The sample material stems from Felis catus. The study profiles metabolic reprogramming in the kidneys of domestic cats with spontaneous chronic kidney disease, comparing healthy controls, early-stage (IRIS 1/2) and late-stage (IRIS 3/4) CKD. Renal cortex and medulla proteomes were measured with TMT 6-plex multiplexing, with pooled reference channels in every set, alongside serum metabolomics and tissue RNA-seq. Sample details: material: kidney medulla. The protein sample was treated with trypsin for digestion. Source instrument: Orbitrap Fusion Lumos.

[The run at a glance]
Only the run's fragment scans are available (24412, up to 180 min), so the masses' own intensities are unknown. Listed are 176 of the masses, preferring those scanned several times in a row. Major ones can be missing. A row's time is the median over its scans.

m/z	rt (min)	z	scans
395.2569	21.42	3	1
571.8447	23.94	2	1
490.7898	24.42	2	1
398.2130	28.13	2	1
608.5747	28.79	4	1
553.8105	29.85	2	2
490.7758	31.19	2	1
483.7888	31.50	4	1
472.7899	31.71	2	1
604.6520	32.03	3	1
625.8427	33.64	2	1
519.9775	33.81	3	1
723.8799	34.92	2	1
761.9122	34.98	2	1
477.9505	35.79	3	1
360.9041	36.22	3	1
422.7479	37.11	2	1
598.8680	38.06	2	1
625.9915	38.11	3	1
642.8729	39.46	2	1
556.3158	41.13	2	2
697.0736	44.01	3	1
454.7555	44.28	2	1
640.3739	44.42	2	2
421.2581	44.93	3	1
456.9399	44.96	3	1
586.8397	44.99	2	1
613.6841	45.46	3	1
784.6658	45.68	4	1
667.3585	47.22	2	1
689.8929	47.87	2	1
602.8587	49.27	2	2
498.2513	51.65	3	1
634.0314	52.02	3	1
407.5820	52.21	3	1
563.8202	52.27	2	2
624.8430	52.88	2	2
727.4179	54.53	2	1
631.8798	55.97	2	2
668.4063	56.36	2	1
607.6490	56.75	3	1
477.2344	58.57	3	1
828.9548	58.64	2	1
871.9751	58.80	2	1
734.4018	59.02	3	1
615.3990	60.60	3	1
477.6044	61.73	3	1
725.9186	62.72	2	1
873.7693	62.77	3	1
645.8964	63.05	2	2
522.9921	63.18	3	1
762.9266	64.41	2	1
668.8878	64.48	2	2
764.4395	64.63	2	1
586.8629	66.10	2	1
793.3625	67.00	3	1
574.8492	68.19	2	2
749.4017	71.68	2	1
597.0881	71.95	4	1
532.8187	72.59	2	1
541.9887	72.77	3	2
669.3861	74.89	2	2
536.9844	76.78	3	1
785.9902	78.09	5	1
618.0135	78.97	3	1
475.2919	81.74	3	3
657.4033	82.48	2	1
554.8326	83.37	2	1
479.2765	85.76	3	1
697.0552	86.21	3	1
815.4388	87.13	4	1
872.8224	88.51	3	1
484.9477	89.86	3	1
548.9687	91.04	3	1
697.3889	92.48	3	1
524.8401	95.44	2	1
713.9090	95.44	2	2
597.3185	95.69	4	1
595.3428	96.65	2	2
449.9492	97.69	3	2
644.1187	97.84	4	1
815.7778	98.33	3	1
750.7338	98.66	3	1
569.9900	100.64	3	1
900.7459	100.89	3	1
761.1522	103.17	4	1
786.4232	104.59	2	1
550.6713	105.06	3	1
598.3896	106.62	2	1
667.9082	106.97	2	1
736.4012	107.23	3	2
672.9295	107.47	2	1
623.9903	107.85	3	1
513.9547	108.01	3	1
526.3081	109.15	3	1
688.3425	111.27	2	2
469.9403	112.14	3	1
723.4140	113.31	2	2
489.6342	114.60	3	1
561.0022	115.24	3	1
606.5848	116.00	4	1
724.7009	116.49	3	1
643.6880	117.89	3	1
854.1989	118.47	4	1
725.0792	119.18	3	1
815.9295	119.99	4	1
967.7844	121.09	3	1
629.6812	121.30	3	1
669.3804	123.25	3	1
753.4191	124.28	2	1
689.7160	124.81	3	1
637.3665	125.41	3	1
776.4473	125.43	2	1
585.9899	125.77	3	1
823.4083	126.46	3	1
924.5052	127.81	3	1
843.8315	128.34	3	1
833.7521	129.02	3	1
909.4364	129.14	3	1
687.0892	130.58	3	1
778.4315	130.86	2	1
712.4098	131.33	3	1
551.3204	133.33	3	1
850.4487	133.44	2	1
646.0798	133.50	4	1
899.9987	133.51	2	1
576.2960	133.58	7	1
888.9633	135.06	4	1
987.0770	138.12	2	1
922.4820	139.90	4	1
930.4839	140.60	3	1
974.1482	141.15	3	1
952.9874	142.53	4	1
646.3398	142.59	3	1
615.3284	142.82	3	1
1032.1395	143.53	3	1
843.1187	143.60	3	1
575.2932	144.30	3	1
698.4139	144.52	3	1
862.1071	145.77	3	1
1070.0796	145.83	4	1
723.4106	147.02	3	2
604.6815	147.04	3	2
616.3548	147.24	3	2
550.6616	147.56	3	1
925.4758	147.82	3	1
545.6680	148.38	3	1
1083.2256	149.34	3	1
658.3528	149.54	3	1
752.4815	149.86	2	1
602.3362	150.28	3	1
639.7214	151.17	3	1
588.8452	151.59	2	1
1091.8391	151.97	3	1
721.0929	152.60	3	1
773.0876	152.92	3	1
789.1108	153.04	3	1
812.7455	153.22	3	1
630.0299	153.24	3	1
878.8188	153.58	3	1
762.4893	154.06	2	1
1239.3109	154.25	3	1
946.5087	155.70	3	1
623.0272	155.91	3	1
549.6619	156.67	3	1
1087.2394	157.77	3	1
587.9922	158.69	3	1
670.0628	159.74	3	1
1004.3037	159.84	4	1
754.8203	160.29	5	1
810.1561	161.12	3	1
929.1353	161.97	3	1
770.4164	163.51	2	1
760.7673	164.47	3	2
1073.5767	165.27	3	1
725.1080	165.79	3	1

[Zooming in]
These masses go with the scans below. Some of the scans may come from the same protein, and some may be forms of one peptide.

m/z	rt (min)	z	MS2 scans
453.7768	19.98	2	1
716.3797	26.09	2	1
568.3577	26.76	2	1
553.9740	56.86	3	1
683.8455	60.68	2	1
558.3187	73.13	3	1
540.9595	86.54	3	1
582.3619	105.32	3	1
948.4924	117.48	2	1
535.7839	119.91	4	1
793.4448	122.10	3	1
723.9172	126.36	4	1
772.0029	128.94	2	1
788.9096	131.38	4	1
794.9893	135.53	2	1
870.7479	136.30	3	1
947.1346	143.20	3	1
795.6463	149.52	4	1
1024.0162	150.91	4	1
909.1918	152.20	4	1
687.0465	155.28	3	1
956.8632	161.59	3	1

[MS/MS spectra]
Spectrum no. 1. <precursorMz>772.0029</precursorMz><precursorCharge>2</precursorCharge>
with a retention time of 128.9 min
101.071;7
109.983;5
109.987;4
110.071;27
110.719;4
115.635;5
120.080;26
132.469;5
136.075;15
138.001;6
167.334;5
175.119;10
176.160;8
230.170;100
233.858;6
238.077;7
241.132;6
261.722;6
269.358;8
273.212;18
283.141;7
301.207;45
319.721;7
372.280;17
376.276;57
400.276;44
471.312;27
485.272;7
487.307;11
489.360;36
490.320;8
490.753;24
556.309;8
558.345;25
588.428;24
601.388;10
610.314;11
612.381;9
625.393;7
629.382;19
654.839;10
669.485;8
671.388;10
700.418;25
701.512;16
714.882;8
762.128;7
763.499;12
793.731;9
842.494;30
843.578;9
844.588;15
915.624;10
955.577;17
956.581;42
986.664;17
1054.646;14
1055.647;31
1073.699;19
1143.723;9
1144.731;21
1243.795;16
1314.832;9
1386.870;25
Assignments: tag ion at 230.170 | y(1) at 376.276 | b(1) at 301.207 | b(2) at 400.276 | y(2) at 489.360 | b(8) at 842.494 | b(3) at 471.312 | b(4) at 558.345 | b(6) at 700.418 | y(3) at 588.428 | b(5) at 629.382 | a(1) at 273.212 | a(2) at 372.280 | b(9) at 955.577 | y(4) at 701.512 | b(10) at 1054.646 | a(5) at 601.388 | y(6) at 843.578 | y(10) at 1143.723
Interpretation: (tmt)-AVASAAAALVLK(tmt)
Match confidence: very high

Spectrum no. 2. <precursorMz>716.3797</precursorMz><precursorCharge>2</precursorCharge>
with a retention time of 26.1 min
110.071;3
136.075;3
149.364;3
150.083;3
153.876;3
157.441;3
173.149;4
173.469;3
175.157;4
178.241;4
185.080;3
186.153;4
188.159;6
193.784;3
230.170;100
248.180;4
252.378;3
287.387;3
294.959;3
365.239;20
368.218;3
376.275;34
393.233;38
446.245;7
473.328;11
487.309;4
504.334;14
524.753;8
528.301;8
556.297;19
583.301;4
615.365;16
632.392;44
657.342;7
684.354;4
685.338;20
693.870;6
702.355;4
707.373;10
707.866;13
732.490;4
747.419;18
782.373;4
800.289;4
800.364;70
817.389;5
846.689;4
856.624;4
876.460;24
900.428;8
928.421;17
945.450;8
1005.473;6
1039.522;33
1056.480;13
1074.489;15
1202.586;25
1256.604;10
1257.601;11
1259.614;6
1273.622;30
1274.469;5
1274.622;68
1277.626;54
Assignments: tag ion at 230.170 | b(4) at 800.364 | y(3) at 632.392 | b(1) at 393.233 | y(1) at 376.275 | y(6) at 1039.522 | y(5) at 876.460 | a(1) at 365.239 | b(3) at 685.338 | b(2) at 556.297 | y(4) at 747.419 | b(5) at 928.421 | y(3)-NH3 at 615.365 | y(2) at 504.334 | prec-NH3²⁺ at 707.866 | b(6) at 1056.480 | prec-H2O²⁺ at 707.373 | a(2) at 528.301 | a(5) at 900.428 | a(3) at 657.342 | y(2)-NH3 at 487.309 | Y immonium at 136.075
Interpretation: (tmt)-YYEDQQK(tmt)
Match confidence: very high

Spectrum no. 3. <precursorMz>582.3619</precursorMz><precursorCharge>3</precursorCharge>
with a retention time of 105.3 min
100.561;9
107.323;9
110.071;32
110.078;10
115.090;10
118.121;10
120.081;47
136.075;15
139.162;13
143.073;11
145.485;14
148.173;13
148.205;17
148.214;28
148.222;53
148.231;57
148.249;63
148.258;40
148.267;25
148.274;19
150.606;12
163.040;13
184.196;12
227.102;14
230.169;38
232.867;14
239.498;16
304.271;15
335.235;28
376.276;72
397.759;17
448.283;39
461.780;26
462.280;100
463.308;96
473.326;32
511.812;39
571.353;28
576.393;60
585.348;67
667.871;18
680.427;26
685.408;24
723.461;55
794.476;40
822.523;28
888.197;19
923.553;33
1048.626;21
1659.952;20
Assignments: b(6)²⁺ at 462.280 | y(2) at 463.308 | y(1) at 376.276 | b(8)²⁺ at 585.348 | y(3) at 576.393 | y(4) at 723.461 | F immonium at 120.081 | b(7)²⁺ at 511.812 | tag ion at 230.169 | b(6) at 923.553 | y(5) at 822.523 | b(4)-NH3 at 680.427 | b(10)²⁺ at 685.408 | y(7) at 1048.626 | b(5)²⁺ at 397.759 | int. PE at 227.102
Interpretation: (tmt)-RTPLPEVFLSK(tmt)
Match confidence: very high

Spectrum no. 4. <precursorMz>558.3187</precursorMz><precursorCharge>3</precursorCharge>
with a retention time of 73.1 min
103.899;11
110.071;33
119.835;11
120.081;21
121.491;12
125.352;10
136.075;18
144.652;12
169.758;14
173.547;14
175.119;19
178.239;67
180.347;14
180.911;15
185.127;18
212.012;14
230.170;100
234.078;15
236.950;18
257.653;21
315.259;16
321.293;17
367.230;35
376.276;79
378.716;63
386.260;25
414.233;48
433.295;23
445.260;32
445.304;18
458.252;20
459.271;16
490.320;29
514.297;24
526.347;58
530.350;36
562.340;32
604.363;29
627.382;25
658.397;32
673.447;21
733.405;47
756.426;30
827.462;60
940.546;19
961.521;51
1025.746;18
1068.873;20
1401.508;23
Assignments: tag ion at 230.170 | y(1) at 376.276 | b(4)²⁺ at 378.716 | b(5) at 827.462 | b(5)²⁺ at 414.233 | y(4) at 733.405 | b(1) at 367.230 | H immonium at 110.071 | b(4) at 756.426 | y(2) at 490.320 | y(3) at 604.363 | b(3) at 627.382 | b(2) at 514.297 | b(2)²⁺ at 257.653 | F immonium at 120.081 | b(6) at 940.546 | int. AI at 185.127 | y(6)²⁺ at 459.271
Interpretation: (tmt)-HFLEAIENNK(tmt)
Match confidence: very high

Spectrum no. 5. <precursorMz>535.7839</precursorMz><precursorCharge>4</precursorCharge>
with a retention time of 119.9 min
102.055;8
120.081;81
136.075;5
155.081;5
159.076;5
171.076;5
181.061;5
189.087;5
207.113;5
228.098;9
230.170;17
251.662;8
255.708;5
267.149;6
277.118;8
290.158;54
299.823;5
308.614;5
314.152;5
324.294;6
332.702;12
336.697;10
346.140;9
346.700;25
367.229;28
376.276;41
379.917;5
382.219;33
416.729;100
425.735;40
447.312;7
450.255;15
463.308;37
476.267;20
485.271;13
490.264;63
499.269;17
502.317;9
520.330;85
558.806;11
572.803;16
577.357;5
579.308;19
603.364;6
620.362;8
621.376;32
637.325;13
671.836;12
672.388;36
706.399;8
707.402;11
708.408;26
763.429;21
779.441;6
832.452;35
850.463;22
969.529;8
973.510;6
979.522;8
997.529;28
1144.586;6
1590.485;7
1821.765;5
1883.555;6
Assignments: b(6)-H2O²⁺ at 416.729 | y(3) at 520.330 | F immonium at 120.081 | b(7)-H2O²⁺ at 490.264 | b(3)²⁺ at 290.158 | y(1) at 376.276 | b(6)²⁺ at 425.735 | y(2) at 463.308 | b(6)-H2O at 832.452 | b(5)²⁺ at 382.219 | y(4) at 621.376 | b(1) at 367.229 | b(7) at 997.529 | y(5) at 708.408 | b(4)²⁺ at 346.700 | b(6) at 850.463 | b(5) at 763.429 | b(3) at 579.308 | tag ion at 230.170 | b(7)²⁺ at 499.269 | b(8)²⁺ at 572.803 | b(9)²⁺ at 637.325 | b(10)-H2O²⁺ at 671.836 | y(3)-H2O at 502.317 | b(7)-H2O at 979.522 | int. FE at 277.118 | y(3)-H2O²⁺ at 251.662 | E immonium at 102.055 | a(7) at 969.529 | y(4)-H2O at 603.364 | y(6) at 779.441 | int. AS at 159.076 | int. ST at 189.087 | int. ST-H2O at 171.076
Interpretation: (tmt)-HPDLASFFESASTGSK(tmt) via the M+1 peak
Match confidence: very high

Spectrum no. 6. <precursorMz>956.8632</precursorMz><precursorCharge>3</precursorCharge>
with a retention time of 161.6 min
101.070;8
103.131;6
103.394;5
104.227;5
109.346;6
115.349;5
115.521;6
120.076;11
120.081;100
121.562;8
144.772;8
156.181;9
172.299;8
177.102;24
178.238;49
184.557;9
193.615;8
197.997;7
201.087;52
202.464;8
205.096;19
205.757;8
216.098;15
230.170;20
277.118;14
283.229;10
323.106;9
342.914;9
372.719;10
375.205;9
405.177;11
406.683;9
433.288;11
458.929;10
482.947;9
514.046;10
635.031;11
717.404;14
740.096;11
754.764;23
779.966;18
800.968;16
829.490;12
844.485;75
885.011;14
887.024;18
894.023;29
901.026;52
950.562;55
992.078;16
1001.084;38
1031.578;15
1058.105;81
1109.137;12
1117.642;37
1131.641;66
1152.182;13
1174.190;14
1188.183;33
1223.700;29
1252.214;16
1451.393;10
Assignments: F immonium at 120.081 | b(15)²⁺ at 1058.105 | b(11)²⁺ at 844.485 | b(16)²⁺ at 1131.641 | b(13)²⁺ at 950.562 | b(12)²⁺ at 901.026 | y(2)-H2O at 201.087 | b(14)²⁺ at 1001.084 | b(17)²⁺ at 1188.183 | b(18)²⁺ at 1223.700 | int. GF-CO at 177.102 | tag ion at 230.170 | int. GF at 205.096 | b(10)²⁺ at 779.966 | b(19)²⁺ at 1252.214 | b(14)-H2O²⁺ at 992.078 | int. QS at 216.098 | int. FE at 277.118 | y(4)-H2O at 405.177 | int. NFL at 375.205 | Q immonium at 101.070
Interpretation: ISEQSDAK(tmt)LK(tmt)EIVTNFLAGFEA
Match confidence: high

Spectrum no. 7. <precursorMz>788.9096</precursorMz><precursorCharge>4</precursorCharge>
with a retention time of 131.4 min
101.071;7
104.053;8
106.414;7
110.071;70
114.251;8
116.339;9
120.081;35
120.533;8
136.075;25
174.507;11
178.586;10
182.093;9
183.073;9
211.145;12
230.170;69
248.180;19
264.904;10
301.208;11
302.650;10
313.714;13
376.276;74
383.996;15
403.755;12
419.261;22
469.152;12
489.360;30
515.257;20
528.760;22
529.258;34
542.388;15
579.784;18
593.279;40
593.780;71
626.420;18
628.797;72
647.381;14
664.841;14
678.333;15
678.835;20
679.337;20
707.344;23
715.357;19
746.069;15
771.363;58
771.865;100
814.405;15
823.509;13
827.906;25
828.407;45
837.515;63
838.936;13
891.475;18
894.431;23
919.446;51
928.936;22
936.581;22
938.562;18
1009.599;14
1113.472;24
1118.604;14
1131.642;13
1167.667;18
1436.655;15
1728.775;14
Assignments: b(13)²⁺ 13C at 771.865 | y(1) at 376.276 | b(10)²⁺ at 628.797 | H immonium at 110.071 | tag ion at 230.170 | y(5) at 837.515 | b(13)²⁺ at 771.363 | b(7) at 919.446 | b(14)²⁺ 13C at 828.407 | b(9)²⁺ at 593.279 | F immonium at 120.081 | y(2) at 489.360 | b(14)²⁺ at 827.906 | b(8)²⁺ at 528.760 | y(5)²⁺ at 419.261 | b(11)²⁺ 13C2 at 679.337 | b(11)²⁺ 13C at 678.835 | b(5) at 715.357 | y(6) at 938.562 | y(3) at 626.420 | y(9) at 1167.667 | b(11)²⁺ at 678.333 | y(7) at 1009.599 | y(3)²⁺ at 313.714 | M immonium at 104.053
Interpretation: (tmt)-NGANEGFHEAVGEIMSLSAATPNHLK(tmt)
Match confidence: very high

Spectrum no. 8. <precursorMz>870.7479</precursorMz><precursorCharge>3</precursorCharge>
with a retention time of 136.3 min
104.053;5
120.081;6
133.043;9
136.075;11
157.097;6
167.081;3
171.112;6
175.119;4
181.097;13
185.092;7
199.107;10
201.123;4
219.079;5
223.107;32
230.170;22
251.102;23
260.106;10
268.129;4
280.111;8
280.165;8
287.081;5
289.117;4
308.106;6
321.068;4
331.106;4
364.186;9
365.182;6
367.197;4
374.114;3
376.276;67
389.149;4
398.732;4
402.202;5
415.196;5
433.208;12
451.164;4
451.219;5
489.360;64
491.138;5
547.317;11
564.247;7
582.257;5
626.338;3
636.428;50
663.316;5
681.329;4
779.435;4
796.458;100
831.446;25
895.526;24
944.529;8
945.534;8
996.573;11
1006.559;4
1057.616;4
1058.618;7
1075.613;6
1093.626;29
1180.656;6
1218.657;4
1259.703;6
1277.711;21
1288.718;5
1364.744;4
Assignments: y(4) at 796.458 | y(1) at 376.276 | y(2) at 489.360 | y(3) at 636.428 | a(2) at 223.107 | y(7) at 1093.626 | y(5) at 895.526 | b(2) at 251.102 | tag ion at 230.170 | y(9) at 1277.711 | int. PT-H2O at 181.097 | b(4)-H2O at 433.208 | y(7)²⁺ at 547.317 | y(6) at 996.573 | Y immonium at 136.075 | int. PT at 199.107 | int. VC(cam) at 260.106 | b(3) at 364.186 | C(cam) immonium at 133.043 | int. C(cam)F-CO at 280.111 | b(5)-H2O at 564.247 | int. SP at 185.092 | y(7)-H2O at 1075.613 | F immonium at 120.081 | int. VG at 157.097 | y(8) at 1180.656 | int. PT-CO at 171.112 | y(9)-H2O at 1259.703 | int. C(cam)F at 308.106 | b(5) at 582.257 | b(4) at 451.219 | int. SM at 219.079 | M immonium at 104.053 | b(6)-H2O at 663.316 | b(6) at 681.329 | int. LS at 201.123 | int. C(cam)C(cam) at 321.068 | y(10) at 1364.744 | y(4)-NH3 at 779.435 | y(4)²⁺ at 398.732 | int. SP-H2O at 167.081
Interpretation: SYLSMVGSC(cam)C(cam)TSPSPTVC(cam)FLK(tmt)
Match confidence: very high

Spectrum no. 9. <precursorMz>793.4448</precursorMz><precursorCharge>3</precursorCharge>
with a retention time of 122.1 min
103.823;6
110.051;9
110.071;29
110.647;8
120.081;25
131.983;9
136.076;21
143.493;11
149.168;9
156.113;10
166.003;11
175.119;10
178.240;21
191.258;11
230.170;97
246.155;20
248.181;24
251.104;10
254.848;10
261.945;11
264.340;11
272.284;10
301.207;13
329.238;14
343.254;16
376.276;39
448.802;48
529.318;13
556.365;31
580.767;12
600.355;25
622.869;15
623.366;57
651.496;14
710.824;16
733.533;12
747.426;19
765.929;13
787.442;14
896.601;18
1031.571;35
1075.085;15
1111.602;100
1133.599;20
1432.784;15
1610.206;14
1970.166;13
Assignments: tag ion at 230.170 | y(6)²⁺ at 623.366 | y(3)²⁺ at 448.802 | y(1) at 376.276 | F immonium at 120.081 | b(4) at 600.355 | Y immonium at 136.076 | b(9) at 1133.599 | b(5) at 747.426 | y(3) at 896.601 | prec-H2O³⁺ at 787.442 | b(3) at 529.318 | y(9)²⁺ at 765.929 | b(1) at 301.207 | y(2) at 733.533
Interpretation: (tmt)-AVEAFTAVDSFDYK(tmt)K(tmt)
Match confidence: very high

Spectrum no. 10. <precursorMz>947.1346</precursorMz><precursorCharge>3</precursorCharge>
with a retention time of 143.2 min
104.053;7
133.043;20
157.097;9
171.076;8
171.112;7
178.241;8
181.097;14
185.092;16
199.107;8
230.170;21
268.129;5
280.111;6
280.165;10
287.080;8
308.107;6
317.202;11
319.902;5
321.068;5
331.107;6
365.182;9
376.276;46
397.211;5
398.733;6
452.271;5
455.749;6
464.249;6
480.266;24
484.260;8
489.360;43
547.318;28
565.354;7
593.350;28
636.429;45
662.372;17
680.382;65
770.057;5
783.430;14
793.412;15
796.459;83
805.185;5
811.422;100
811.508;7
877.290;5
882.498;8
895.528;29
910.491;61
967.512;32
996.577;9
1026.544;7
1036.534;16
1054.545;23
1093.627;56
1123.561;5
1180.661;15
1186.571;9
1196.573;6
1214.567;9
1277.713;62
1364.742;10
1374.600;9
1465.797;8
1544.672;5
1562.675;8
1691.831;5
Compared with scan 8, the neutral mass is about 229.16 Da heavier. Recurring here: scan 8's y(4)²⁺, y(5), y(6), y(7), y(7)²⁺, y(8), y(9) and y(10). Shifted by that mass: scan 8's b(2) to 480.266, b(3) to 593.350, b(4) to 680.382, b(5) to 811.422, b(6) to 910.491.
Assignments: b(5) at 811.422 | y(4) at 796.459 | b(4) at 680.382 | y(9) at 1277.713 | b(6) at 910.491 | y(7) at 1093.627 | y(1) at 376.276 | y(3) at 636.429 | y(2) at 489.360 | b(7) at 967.512 | y(5) at 895.528 | b(3) at 593.350 | y(7)²⁺ at 547.318 | b(2) at 480.266 | b(8) at 1054.545 | tag ion at 230.170 | C(cam) immonium at 133.043 | b(4)-H2O at 662.372 | b(8)-H2O at 1036.534 | int. SP at 185.092 | y(8) at 1180.661 | b(5)-H2O at 793.412 | int. PT-H2O at 181.097 | a(5) at 783.430 | b(1) at 317.202 | y(10) at 1364.742 | int. VG at 157.097 | b(9) at 1214.567 | b(10) at 1374.600 | y(6) at 996.577 | int. PT at 199.107 | y(11) at 1465.797 | a(6) at 882.498 | b(12) at 1562.675 | a(8) at 1026.544 | int. PT-CO at 171.112 | a(3) at 565.354 | M immonium at 104.053 | int. C(cam)F-CO at 280.111 | y(4)²⁺ at 398.733 | int. C(cam)F at 308.107 | b(9)-H2O at 1196.573 | a(2) at 452.271 | b(12)-H2O at 1544.672 | int. C(cam)C(cam) at 321.068
Interpretation: (tmt)-SYLSMVGSC(cam)C(cam)TSPSPTVC(cam)FLK(tmt)
Match confidence: very high

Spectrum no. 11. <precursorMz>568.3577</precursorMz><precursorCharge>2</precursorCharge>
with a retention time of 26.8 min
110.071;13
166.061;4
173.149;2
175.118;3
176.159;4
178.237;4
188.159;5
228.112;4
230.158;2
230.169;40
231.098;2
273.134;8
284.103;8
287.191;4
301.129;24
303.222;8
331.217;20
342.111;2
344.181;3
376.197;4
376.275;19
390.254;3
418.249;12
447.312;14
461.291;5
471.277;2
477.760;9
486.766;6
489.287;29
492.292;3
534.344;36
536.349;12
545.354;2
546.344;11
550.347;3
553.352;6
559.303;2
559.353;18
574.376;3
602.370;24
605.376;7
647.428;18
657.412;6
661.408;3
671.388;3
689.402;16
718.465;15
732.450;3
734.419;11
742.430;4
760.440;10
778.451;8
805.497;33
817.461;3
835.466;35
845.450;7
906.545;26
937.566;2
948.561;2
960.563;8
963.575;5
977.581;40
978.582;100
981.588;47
Assignments: tag ion at 230.169 | y(3) at 534.344 | y(6) at 805.497 | b(3) at 489.287 | b(4) at 602.370 | b(1) at 331.217 | y(1) at 376.275 | prec-H2O²⁺ at 559.353 | y(4) at 647.428 | b(5) at 689.402 | y(5) at 718.465 | y(2) at 447.312 | b(2) at 418.249 | b(6) at 760.440 | a(1) at 303.222 | a(3) at 461.291 | b(6)-H2O at 742.430 | a(4) at 574.376 | b(5)-H2O at 671.388 | a(2) at 390.254 | a(5) at 661.408 | b(3)-H2O at 471.277
Interpretation: (tmt)-TSALSAK(tmt)
Match confidence: very high

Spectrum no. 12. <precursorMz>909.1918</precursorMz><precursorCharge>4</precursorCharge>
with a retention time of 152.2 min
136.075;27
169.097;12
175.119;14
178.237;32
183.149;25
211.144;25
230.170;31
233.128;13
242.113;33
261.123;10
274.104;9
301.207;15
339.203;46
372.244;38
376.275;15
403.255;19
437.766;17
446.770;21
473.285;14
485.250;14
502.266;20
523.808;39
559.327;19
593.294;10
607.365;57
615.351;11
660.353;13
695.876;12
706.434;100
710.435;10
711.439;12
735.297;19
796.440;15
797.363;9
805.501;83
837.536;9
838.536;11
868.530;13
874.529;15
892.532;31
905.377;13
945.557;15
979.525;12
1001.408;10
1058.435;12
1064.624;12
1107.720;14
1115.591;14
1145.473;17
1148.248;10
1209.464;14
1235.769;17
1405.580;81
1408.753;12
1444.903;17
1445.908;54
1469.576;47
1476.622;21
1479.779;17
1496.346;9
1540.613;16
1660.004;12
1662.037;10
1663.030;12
Assignments: b(4) at 706.434 | b(5) at 805.501 | y(12)-CH4SO at 1405.580 | b(3) at 607.365 | y(12) at 1469.576 | int. PLQ at 339.203 | tag ion at 230.170 | b(6) at 892.532 | Y immonium at 136.075 | y(13)-CH4SO at 1476.622 | int. PLQY at 502.266 | y(12)²⁺ at 735.297 | y(10)-CH4SO at 1145.473 | b(13) at 1479.779 | y(13) at 1540.613 | b(6)-H2O at 874.529 | b(7)-H2O at 945.557 | y(1) at 175.119 | y(10) at 1209.464 | y(3) at 485.250 | y(7) at 905.377 | y(9)-CH4SO at 1058.435 | b(8) at 1064.624 | b(12) at 1408.753 | int. PLQYL at 615.351 | y(8)-CH4SO at 1001.408 | int. ASD at 274.104
Interpretation: (tmt)-YTIVVSATASDAAPLQYLAPYSGC(cam)SM(ox)GEYFR
Match confidence: high

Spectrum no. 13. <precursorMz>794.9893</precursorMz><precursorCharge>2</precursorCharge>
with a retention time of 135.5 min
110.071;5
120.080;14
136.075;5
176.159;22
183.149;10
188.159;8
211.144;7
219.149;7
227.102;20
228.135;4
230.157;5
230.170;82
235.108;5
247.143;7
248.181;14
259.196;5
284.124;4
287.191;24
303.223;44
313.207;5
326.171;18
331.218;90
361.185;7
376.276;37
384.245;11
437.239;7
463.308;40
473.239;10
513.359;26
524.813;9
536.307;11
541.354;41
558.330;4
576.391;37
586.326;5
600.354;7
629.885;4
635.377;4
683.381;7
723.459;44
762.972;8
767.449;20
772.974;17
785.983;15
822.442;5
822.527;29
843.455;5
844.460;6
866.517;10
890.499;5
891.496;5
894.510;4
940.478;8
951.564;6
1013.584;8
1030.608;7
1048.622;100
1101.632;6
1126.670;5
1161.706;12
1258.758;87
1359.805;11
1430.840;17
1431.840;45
Relative to scan 3, the neutral mass is about 156.10 Da lighter. The peaks in common include that scan's y(1), y(2), y(3), y(4), y(5) and y(7). Shifted by that mass: scan 3's b(6) to 767.449 (b(5) here).
Assignments: y(7) at 1048.622 | b(1) at 331.218 | y(9) at 1258.758 | tag ion at 230.170 | a(1) at 303.223 | y(4) at 723.459 | b(3) at 541.354 | y(2) at 463.308 | y(1) at 376.276 | y(3) at 576.391 | y(5) at 822.527 | a(3) at 513.359 | int. PE at 227.102 | b(5) at 767.449 | int. PEV at 326.171 | prec-H2O²⁺ at 785.983 | F immonium at 120.080 | y(8) at 1161.706 | int. PLPEV at 536.307 | int. PEVF at 473.239 | int. PL-CO at 183.149 | b(6) at 866.517 | y(7)²⁺ at 524.813 | b(7) at 1013.584 | int. VF at 247.143 | int. PLPE at 437.239 | int. PL at 211.144 | y(7)-H2O at 1030.608 | int. VF-CO at 219.149 | y(6) at 951.564 | int. PEVFL at 586.326 | b(8) at 1126.670 | y(9)²⁺ at 629.885
Interpretation: (tmt)-TPLPEVFLSK(tmt)
Match confidence: very high

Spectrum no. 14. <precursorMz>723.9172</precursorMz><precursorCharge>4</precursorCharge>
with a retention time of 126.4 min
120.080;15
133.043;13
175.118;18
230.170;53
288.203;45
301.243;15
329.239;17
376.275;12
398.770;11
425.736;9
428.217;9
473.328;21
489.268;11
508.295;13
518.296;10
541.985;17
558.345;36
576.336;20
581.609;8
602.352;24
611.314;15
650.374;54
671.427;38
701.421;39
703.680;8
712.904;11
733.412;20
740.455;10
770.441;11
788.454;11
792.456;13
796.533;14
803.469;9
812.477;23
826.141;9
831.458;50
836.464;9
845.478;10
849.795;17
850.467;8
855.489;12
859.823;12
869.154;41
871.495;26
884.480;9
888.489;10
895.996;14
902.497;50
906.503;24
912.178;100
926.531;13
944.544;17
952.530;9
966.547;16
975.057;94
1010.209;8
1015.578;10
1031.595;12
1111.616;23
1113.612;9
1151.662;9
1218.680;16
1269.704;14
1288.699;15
Assignments: y(12)²⁺ at 975.057 | y(12)³⁺ at 650.374 | tag ion at 230.170 | b(5) at 831.458 | y(2) at 288.203 | b(16)³⁺ at 869.154 | b(4) at 671.427 | b(3) at 558.345 | b(11)²⁺ at 871.495 | y(9)²⁺ at 812.477 | y(14)²⁺ at 1111.616 | y(7)²⁺ at 576.336 | y(1) at 175.118 | b(6) at 944.544 | b(1) at 329.239 | y(9)³⁺ at 541.985 | y(12)-NH3²⁺ at 966.547 | y(16)²⁺ at 1218.680 | a(1) at 301.243 | F immonium at 120.080 | b(9) at 1269.704 | y(11)²⁺ at 926.531 | b(14)³⁺ at 792.456 | C(cam) immonium at 133.043 | y(13)²⁺ at 1031.595 | y(4) at 518.296 | y(9)-H2O²⁺ at 803.469 | y(7) at 1151.662 | b(15)³⁺ at 826.141
Interpretation: (tmt)-VQTLC(cam)LPLDK(tmt)DK(tmt)FETELR
Match confidence: very high

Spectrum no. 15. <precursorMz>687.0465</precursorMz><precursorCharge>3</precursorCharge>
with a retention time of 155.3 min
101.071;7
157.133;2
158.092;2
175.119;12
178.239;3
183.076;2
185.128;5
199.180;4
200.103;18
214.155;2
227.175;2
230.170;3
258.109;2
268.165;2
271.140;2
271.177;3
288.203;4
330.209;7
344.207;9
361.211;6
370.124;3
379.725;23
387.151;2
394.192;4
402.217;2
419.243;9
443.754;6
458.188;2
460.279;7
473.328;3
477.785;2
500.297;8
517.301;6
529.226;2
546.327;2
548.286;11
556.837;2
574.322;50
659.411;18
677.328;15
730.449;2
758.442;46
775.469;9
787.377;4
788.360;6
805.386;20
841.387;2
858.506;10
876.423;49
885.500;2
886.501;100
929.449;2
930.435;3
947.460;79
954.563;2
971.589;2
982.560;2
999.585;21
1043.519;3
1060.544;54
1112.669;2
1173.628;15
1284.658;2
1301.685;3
Assignments: b(7) at 886.501 | y(8) at 947.460 | y(9) at 1060.544 | b(4) at 574.322 | y(7) at 876.423 | b(6) at 758.442 | b(8) at 999.585 | y(6) at 805.386 | int. AQ at 200.103 | y(10) at 1173.628 | y(5) at 677.328 | y(1) at 175.119 | y(4) at 548.286 | a(7) at 858.506 | y(3) at 419.243 | Q immonium at 101.071 | b(2) at 460.279 | b(1) at 361.211 | y(6)-NH3 at 788.360 | b(3) at 517.301 | int. IA at 185.128 | y(6)-H2O²⁺ at 394.192 | int. II-CO at 199.180 | y(6)-H2O at 787.377 | y(2) at 288.203 | y(8)-NH3 at 930.435 | tag ion at 230.170 | y(2)-NH3 at 271.177 | y(9)-NH3 at 1043.519 | y(11) at 1301.685 | a(6) at 730.449 | b(9) at 1112.669 | int. QEE at 387.151 | b(8)-NH3 at 982.560 | int. IA-CO at 157.133 | int. AQEE at 458.188 | int. II at 227.175 | a(4) at 546.327 | int. QE at 258.109 | int. AAQ at 271.140 | a(8) at 971.589 | y(8)-H2O at 929.449 | y(11)-NH3 at 1284.658 | y(1)-NH3 at 158.092 | y(3)-NH3 at 402.217
Interpretation: (tmt)-MVGGIAQIIAAQEEMLR
Match confidence: very high

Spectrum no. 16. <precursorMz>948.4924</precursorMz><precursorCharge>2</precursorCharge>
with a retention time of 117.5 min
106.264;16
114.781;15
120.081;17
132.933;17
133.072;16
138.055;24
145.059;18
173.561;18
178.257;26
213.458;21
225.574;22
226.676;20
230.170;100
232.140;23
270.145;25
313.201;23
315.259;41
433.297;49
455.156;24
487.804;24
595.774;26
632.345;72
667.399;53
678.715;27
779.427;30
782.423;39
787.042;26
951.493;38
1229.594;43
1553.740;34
Assignments: tag ion at 230.170 | b(4) at 632.345 | y(4) at 667.399 | y(2) at 433.297 | b(9) at 1229.594 | a(1) at 315.259 | y(5) at 782.423 | b(7) at 951.493 | y(12) at 1553.740 | b(5) at 779.427 | F immonium at 120.081
Interpretation: (tmt)-LSSDFTAYDYAGK(tmt)
Match confidence: very high

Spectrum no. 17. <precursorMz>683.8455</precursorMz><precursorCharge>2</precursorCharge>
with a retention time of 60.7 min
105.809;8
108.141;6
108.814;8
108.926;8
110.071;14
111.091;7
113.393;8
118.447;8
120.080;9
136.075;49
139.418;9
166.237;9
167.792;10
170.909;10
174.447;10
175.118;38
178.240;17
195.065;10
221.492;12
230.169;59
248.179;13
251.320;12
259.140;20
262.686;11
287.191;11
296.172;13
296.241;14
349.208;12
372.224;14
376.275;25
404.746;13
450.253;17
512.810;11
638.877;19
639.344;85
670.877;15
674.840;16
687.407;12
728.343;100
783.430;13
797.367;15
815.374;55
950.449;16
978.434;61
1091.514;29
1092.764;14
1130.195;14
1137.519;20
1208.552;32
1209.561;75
Assignments: b(4) at 728.343 | y(5) at 639.344 | b(6) at 978.434 | tag ion at 230.169 | b(5) at 815.374 | Y immonium at 136.075 | y(1) at 175.118 | b(7) at 1091.514 | y(2)-NH3 at 259.140 | b(2) at 450.253 | prec-H2O²⁺ at 674.840 | b(5)-H2O at 797.367 | y(3)-NH3 at 372.224 | b(1) at 287.191
Interpretation: (tmt)-GYYDSYLTR
Match confidence: very high

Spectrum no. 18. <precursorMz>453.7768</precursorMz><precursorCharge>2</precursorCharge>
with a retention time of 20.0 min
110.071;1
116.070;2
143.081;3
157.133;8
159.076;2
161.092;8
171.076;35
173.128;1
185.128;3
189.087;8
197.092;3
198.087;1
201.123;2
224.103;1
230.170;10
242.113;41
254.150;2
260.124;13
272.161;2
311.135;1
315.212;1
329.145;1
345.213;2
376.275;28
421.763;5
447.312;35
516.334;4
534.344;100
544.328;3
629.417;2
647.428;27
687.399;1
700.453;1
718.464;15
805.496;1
Against scan 11, this peptide measures about 229.16 Da lighter. Recurring here: scan 11's y(1), y(2), y(3), y(4), y(5) and y(6). Shifted by that mass: that scan's b(2) to 189.087, b(3) to 260.124.
Assignments: y(3) at 534.344 | b(3)-H2O at 242.113 | y(2) at 447.312 | b(2)-H2O at 171.076 | y(1) at 376.275 | y(4) at 647.428 | y(5) at 718.464 | b(3) at 260.124 | tag ion at 230.170 | int. AL-CO at 157.133 | b(2) at 189.087 | a(2) at 161.092 | y(3)-H2O at 516.334 | int. AL at 185.128 | int. SA at 159.076 | y(4)-H2O at 629.417 | int. SAL at 272.161 | int. LS at 201.123 | int. SAL-H2O at 254.150 | y(5)-H2O at 700.453 | y(6) at 805.496 | int. LS-CO at 173.128 | y(4)-H2O²⁺ at 315.212
Interpretation: TSALSAK(tmt)
Match confidence: very high

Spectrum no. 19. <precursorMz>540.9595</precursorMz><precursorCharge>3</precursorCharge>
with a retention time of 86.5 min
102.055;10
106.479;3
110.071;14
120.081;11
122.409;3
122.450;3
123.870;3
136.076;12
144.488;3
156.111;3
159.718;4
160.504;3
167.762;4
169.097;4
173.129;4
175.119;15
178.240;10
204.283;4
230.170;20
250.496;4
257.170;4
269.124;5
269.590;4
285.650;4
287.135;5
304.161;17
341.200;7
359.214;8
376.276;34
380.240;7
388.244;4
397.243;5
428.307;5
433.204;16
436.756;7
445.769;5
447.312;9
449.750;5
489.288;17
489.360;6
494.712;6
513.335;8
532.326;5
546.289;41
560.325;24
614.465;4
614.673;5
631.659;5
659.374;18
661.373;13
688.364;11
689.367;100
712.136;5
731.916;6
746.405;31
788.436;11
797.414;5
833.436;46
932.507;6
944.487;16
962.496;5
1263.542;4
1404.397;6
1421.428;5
Assignments: b(5) at 689.367 | y(7) at 833.436 | y(4) at 546.289 | y(6) at 746.405 | b(4) at 560.325 | tag ion at 230.170 | y(5) at 659.374 | y(2) at 304.161 | b(3) at 489.288 | b(8)-H2O at 944.487 | y(3) at 433.204 | y(1) at 175.119 | a(5) at 661.373 | b(6) at 788.436 | E immonium at 102.055 | y(8) at 932.507 | a(4) at 532.326 | b(8) at 962.496 | y(2)-NH3 at 287.135 | b(2) at 388.244
Interpretation: (tmt)-TGTAEVSSILEER
Match confidence: very high

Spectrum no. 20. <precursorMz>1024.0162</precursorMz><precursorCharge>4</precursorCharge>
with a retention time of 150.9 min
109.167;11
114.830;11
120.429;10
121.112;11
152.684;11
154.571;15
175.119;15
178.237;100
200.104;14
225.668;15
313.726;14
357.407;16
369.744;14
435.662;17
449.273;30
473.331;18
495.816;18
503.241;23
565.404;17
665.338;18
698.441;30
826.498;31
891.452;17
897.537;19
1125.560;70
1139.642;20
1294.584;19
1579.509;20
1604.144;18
Assignments: y(9) at 1125.560 | b(5) at 826.498 | b(4) at 698.441 | y(4) at 503.241 | b(9) at 1139.642 | b(6) at 897.537 | y(7) at 891.452 | y(1) at 175.119 | int. AAG at 200.104
Interpretation: (tmt)-QNLLQAAGNVGQASGELLQQIGESDTDPHFQIC(cam)APR via the M+1 peak
Match confidence: low

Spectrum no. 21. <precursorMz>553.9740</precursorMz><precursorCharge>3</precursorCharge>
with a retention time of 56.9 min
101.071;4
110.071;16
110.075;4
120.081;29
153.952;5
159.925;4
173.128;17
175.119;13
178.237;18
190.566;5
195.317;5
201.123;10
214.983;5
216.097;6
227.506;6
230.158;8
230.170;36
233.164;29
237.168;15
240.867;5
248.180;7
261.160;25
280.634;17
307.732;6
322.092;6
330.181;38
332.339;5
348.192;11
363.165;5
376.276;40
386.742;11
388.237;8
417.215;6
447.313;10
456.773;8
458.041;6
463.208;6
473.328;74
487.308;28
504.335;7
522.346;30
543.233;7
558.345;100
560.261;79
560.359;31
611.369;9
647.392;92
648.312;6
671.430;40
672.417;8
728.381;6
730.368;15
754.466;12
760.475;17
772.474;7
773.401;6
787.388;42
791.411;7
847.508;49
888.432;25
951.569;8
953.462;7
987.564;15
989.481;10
Assignments: b(4) at 558.345 | y(4) at 560.261 | y(7) at 787.388 | b(5) at 671.430 | tag ion at 230.170 | b(3) at 487.308 | y(8) at 888.432 | y(4)²⁺ at 280.634 | b(9) at 987.564 | y(6) at 730.368 | y(1) at 175.119 | b(6)-H2O at 754.466 | y(9) at 989.481 | b(2) at 388.237 | b(6) at 772.474 | y(4)-NH3 at 543.233 | y(3) at 463.208 | int. TGG at 216.097 | Q immonium at 101.071
Interpretation: (tmt)-GTVAITTGGLPC(cam)QR
Match confidence: very high

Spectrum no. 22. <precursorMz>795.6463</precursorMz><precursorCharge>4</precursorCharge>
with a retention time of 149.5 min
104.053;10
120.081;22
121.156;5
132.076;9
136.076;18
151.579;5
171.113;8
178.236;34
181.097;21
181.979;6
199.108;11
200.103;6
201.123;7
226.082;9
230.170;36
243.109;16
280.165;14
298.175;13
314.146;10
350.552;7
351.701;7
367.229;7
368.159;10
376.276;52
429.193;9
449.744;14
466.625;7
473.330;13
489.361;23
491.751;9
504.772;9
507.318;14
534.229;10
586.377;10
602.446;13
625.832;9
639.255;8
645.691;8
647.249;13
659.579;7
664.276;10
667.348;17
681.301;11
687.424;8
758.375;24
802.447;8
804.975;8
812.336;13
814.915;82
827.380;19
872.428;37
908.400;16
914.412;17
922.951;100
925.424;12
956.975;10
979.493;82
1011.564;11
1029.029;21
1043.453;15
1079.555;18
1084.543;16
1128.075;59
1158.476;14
Assignments: y(11)²⁺ at 922.951 | y(12)²⁺ at 979.493 | y(9)²⁺ at 814.915 | y(15)²⁺ at 1128.075 | y(1) at 376.276 | y(10)²⁺ at 872.428 | tag ion at 230.170 | y(8)²⁺ at 758.375 | F immonium at 120.081 | int. PT-H2O at 181.097 | y(13)²⁺ at 1029.029 | y(4) at 827.380 | Y immonium at 136.076 | y(14)²⁺ at 1079.555 | y(3) at 667.348 | y(5) at 914.412 | b(8)-NH3 at 908.400 | b(2) at 243.109 | y(6) at 1043.453 | y(2) at 507.318 | y(7) at 1158.476 | int. PTV-H2O at 280.165 | int. PTV at 298.175 | b(7) at 812.336 | b(8) at 925.424 | b(6) at 681.301 | int. PT at 199.108 | b(3) at 314.146 | int. DIK(tmt) at 586.377 | b(5) at 534.229 | b(6)-NH3 at 664.276 | int. GYF at 368.159 | M immonium at 104.053 | b(2)-NH3 at 226.082 | int. TDIK(tmt) at 687.424 | int. PT-CO at 171.113 | int. TV at 201.123 | int. QA at 200.103
Interpretation: NQAGYFMLPTVITDIK(tmt)DESC(cam)C(cam)MK(tmt)
Match confidence: very high

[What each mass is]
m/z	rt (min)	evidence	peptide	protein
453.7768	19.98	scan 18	TSALSAK(tmt)	Vitamin D-binding protein (A0ABI7XRM3)
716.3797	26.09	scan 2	(tmt)-YYEDQQK(tmt)	FGA
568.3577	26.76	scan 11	(tmt)-TSALSAK(tmt)	Vitamin D-binding protein (A0ABI7XRM3)
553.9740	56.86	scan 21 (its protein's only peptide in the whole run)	(tmt)-GTVAITTGGLPC(cam)QR	MST1 (rests on one peptide)
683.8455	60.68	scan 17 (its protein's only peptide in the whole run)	(tmt)-GYYDSYLTR	SNRNP70 (rests on one peptide)
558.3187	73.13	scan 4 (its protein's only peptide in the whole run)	(tmt)-HFLEAIENNK(tmt)	ZC3H15 (rests on one peptide)
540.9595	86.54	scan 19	(tmt)-TGTAEVSSILEER	ATP5F1A
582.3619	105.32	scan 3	(tmt)-RTPLPEVFLSK(tmt)	Vitamin D-binding protein (A0ABI7XRM3)
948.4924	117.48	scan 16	(tmt)-LSSDFTAYDYAGK(tmt)	COX7A2L
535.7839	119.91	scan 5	(tmt)-HPDLASFFESASTGSK(tmt) via the M+1 peak	FGA
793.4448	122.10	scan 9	(tmt)-AVEAFTAVDSFDYK(tmt)K(tmt)	PVALB
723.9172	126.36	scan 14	(tmt)-VQTLC(cam)LPLDK(tmt)DK(tmt)FETELR	PLVAP
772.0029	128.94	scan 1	(tmt)-AVASAAAALVLK(tmt)	TLN1
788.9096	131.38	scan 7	(tmt)-NGANEGFHEAVGEIMSLSAATPNHLK(tmt)	ACE2
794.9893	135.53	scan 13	(tmt)-TPLPEVFLSK(tmt)	Vitamin D-binding protein (A0ABI7XRM3)
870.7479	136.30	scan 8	SYLSMVGSC(cam)C(cam)TSPSPTVC(cam)FLK(tmt)	Vitamin D-binding protein (A0ABI7XRM3)
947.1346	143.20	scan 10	(tmt)-SYLSMVGSC(cam)C(cam)TSPSPTVC(cam)FLK(tmt)	Vitamin D-binding protein (A0ABI7XRM3)
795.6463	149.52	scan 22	NQAGYFMLPTVITDIK(tmt)DESC(cam)C(cam)MK(tmt)	ALDH8A1
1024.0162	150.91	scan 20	(tmt)-QNLLQAAGNVGQASGELLQQIGESDTDPHFQIC(cam)APR via the M+1 peak (uncertain)	TLN1, if the peptide is right
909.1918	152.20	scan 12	(tmt)-YTIVVSATASDAAPLQYLAPYSGC(cam)SM(ox)GEYFR	ATP5F1A
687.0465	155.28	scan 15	(tmt)-MVGGIAQIIAAQEEMLR	TLN1
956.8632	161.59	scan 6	ISEQSDAK(tmt)LK(tmt)EIVTNFLAGFEA	ATP5F1A

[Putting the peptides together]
- Scans 1 and 15: 2 peptides of Talin 1 (TLN1, A0ABI7X3Y4). These scans cover residues 691-702 and 2511-2527 of its 2558 residues. Scan 20 may belong here too.
- Scans 2 and 5: 2 peptides of Fibrinogen alpha chain (FGA, A0ABI7Z0H7). These scans cover residues 196-202 and 552-567 of its 901 residues.
- Scans 3, 8, 10, 11, 13 and 18: 4 peptides of Vitamin D-binding protein (GC, A0ABI7XRM3). These scans cover residues 88-94, 181-201 and 353-363 of its 474 residues.
- Scans 6, 12 and 19: 3 peptides of ATP synthase subunit alpha (ATP5F1A, A0ABI7YD11). These scans cover residues 46-58, 271-301 and 532-553 of its 553 residues.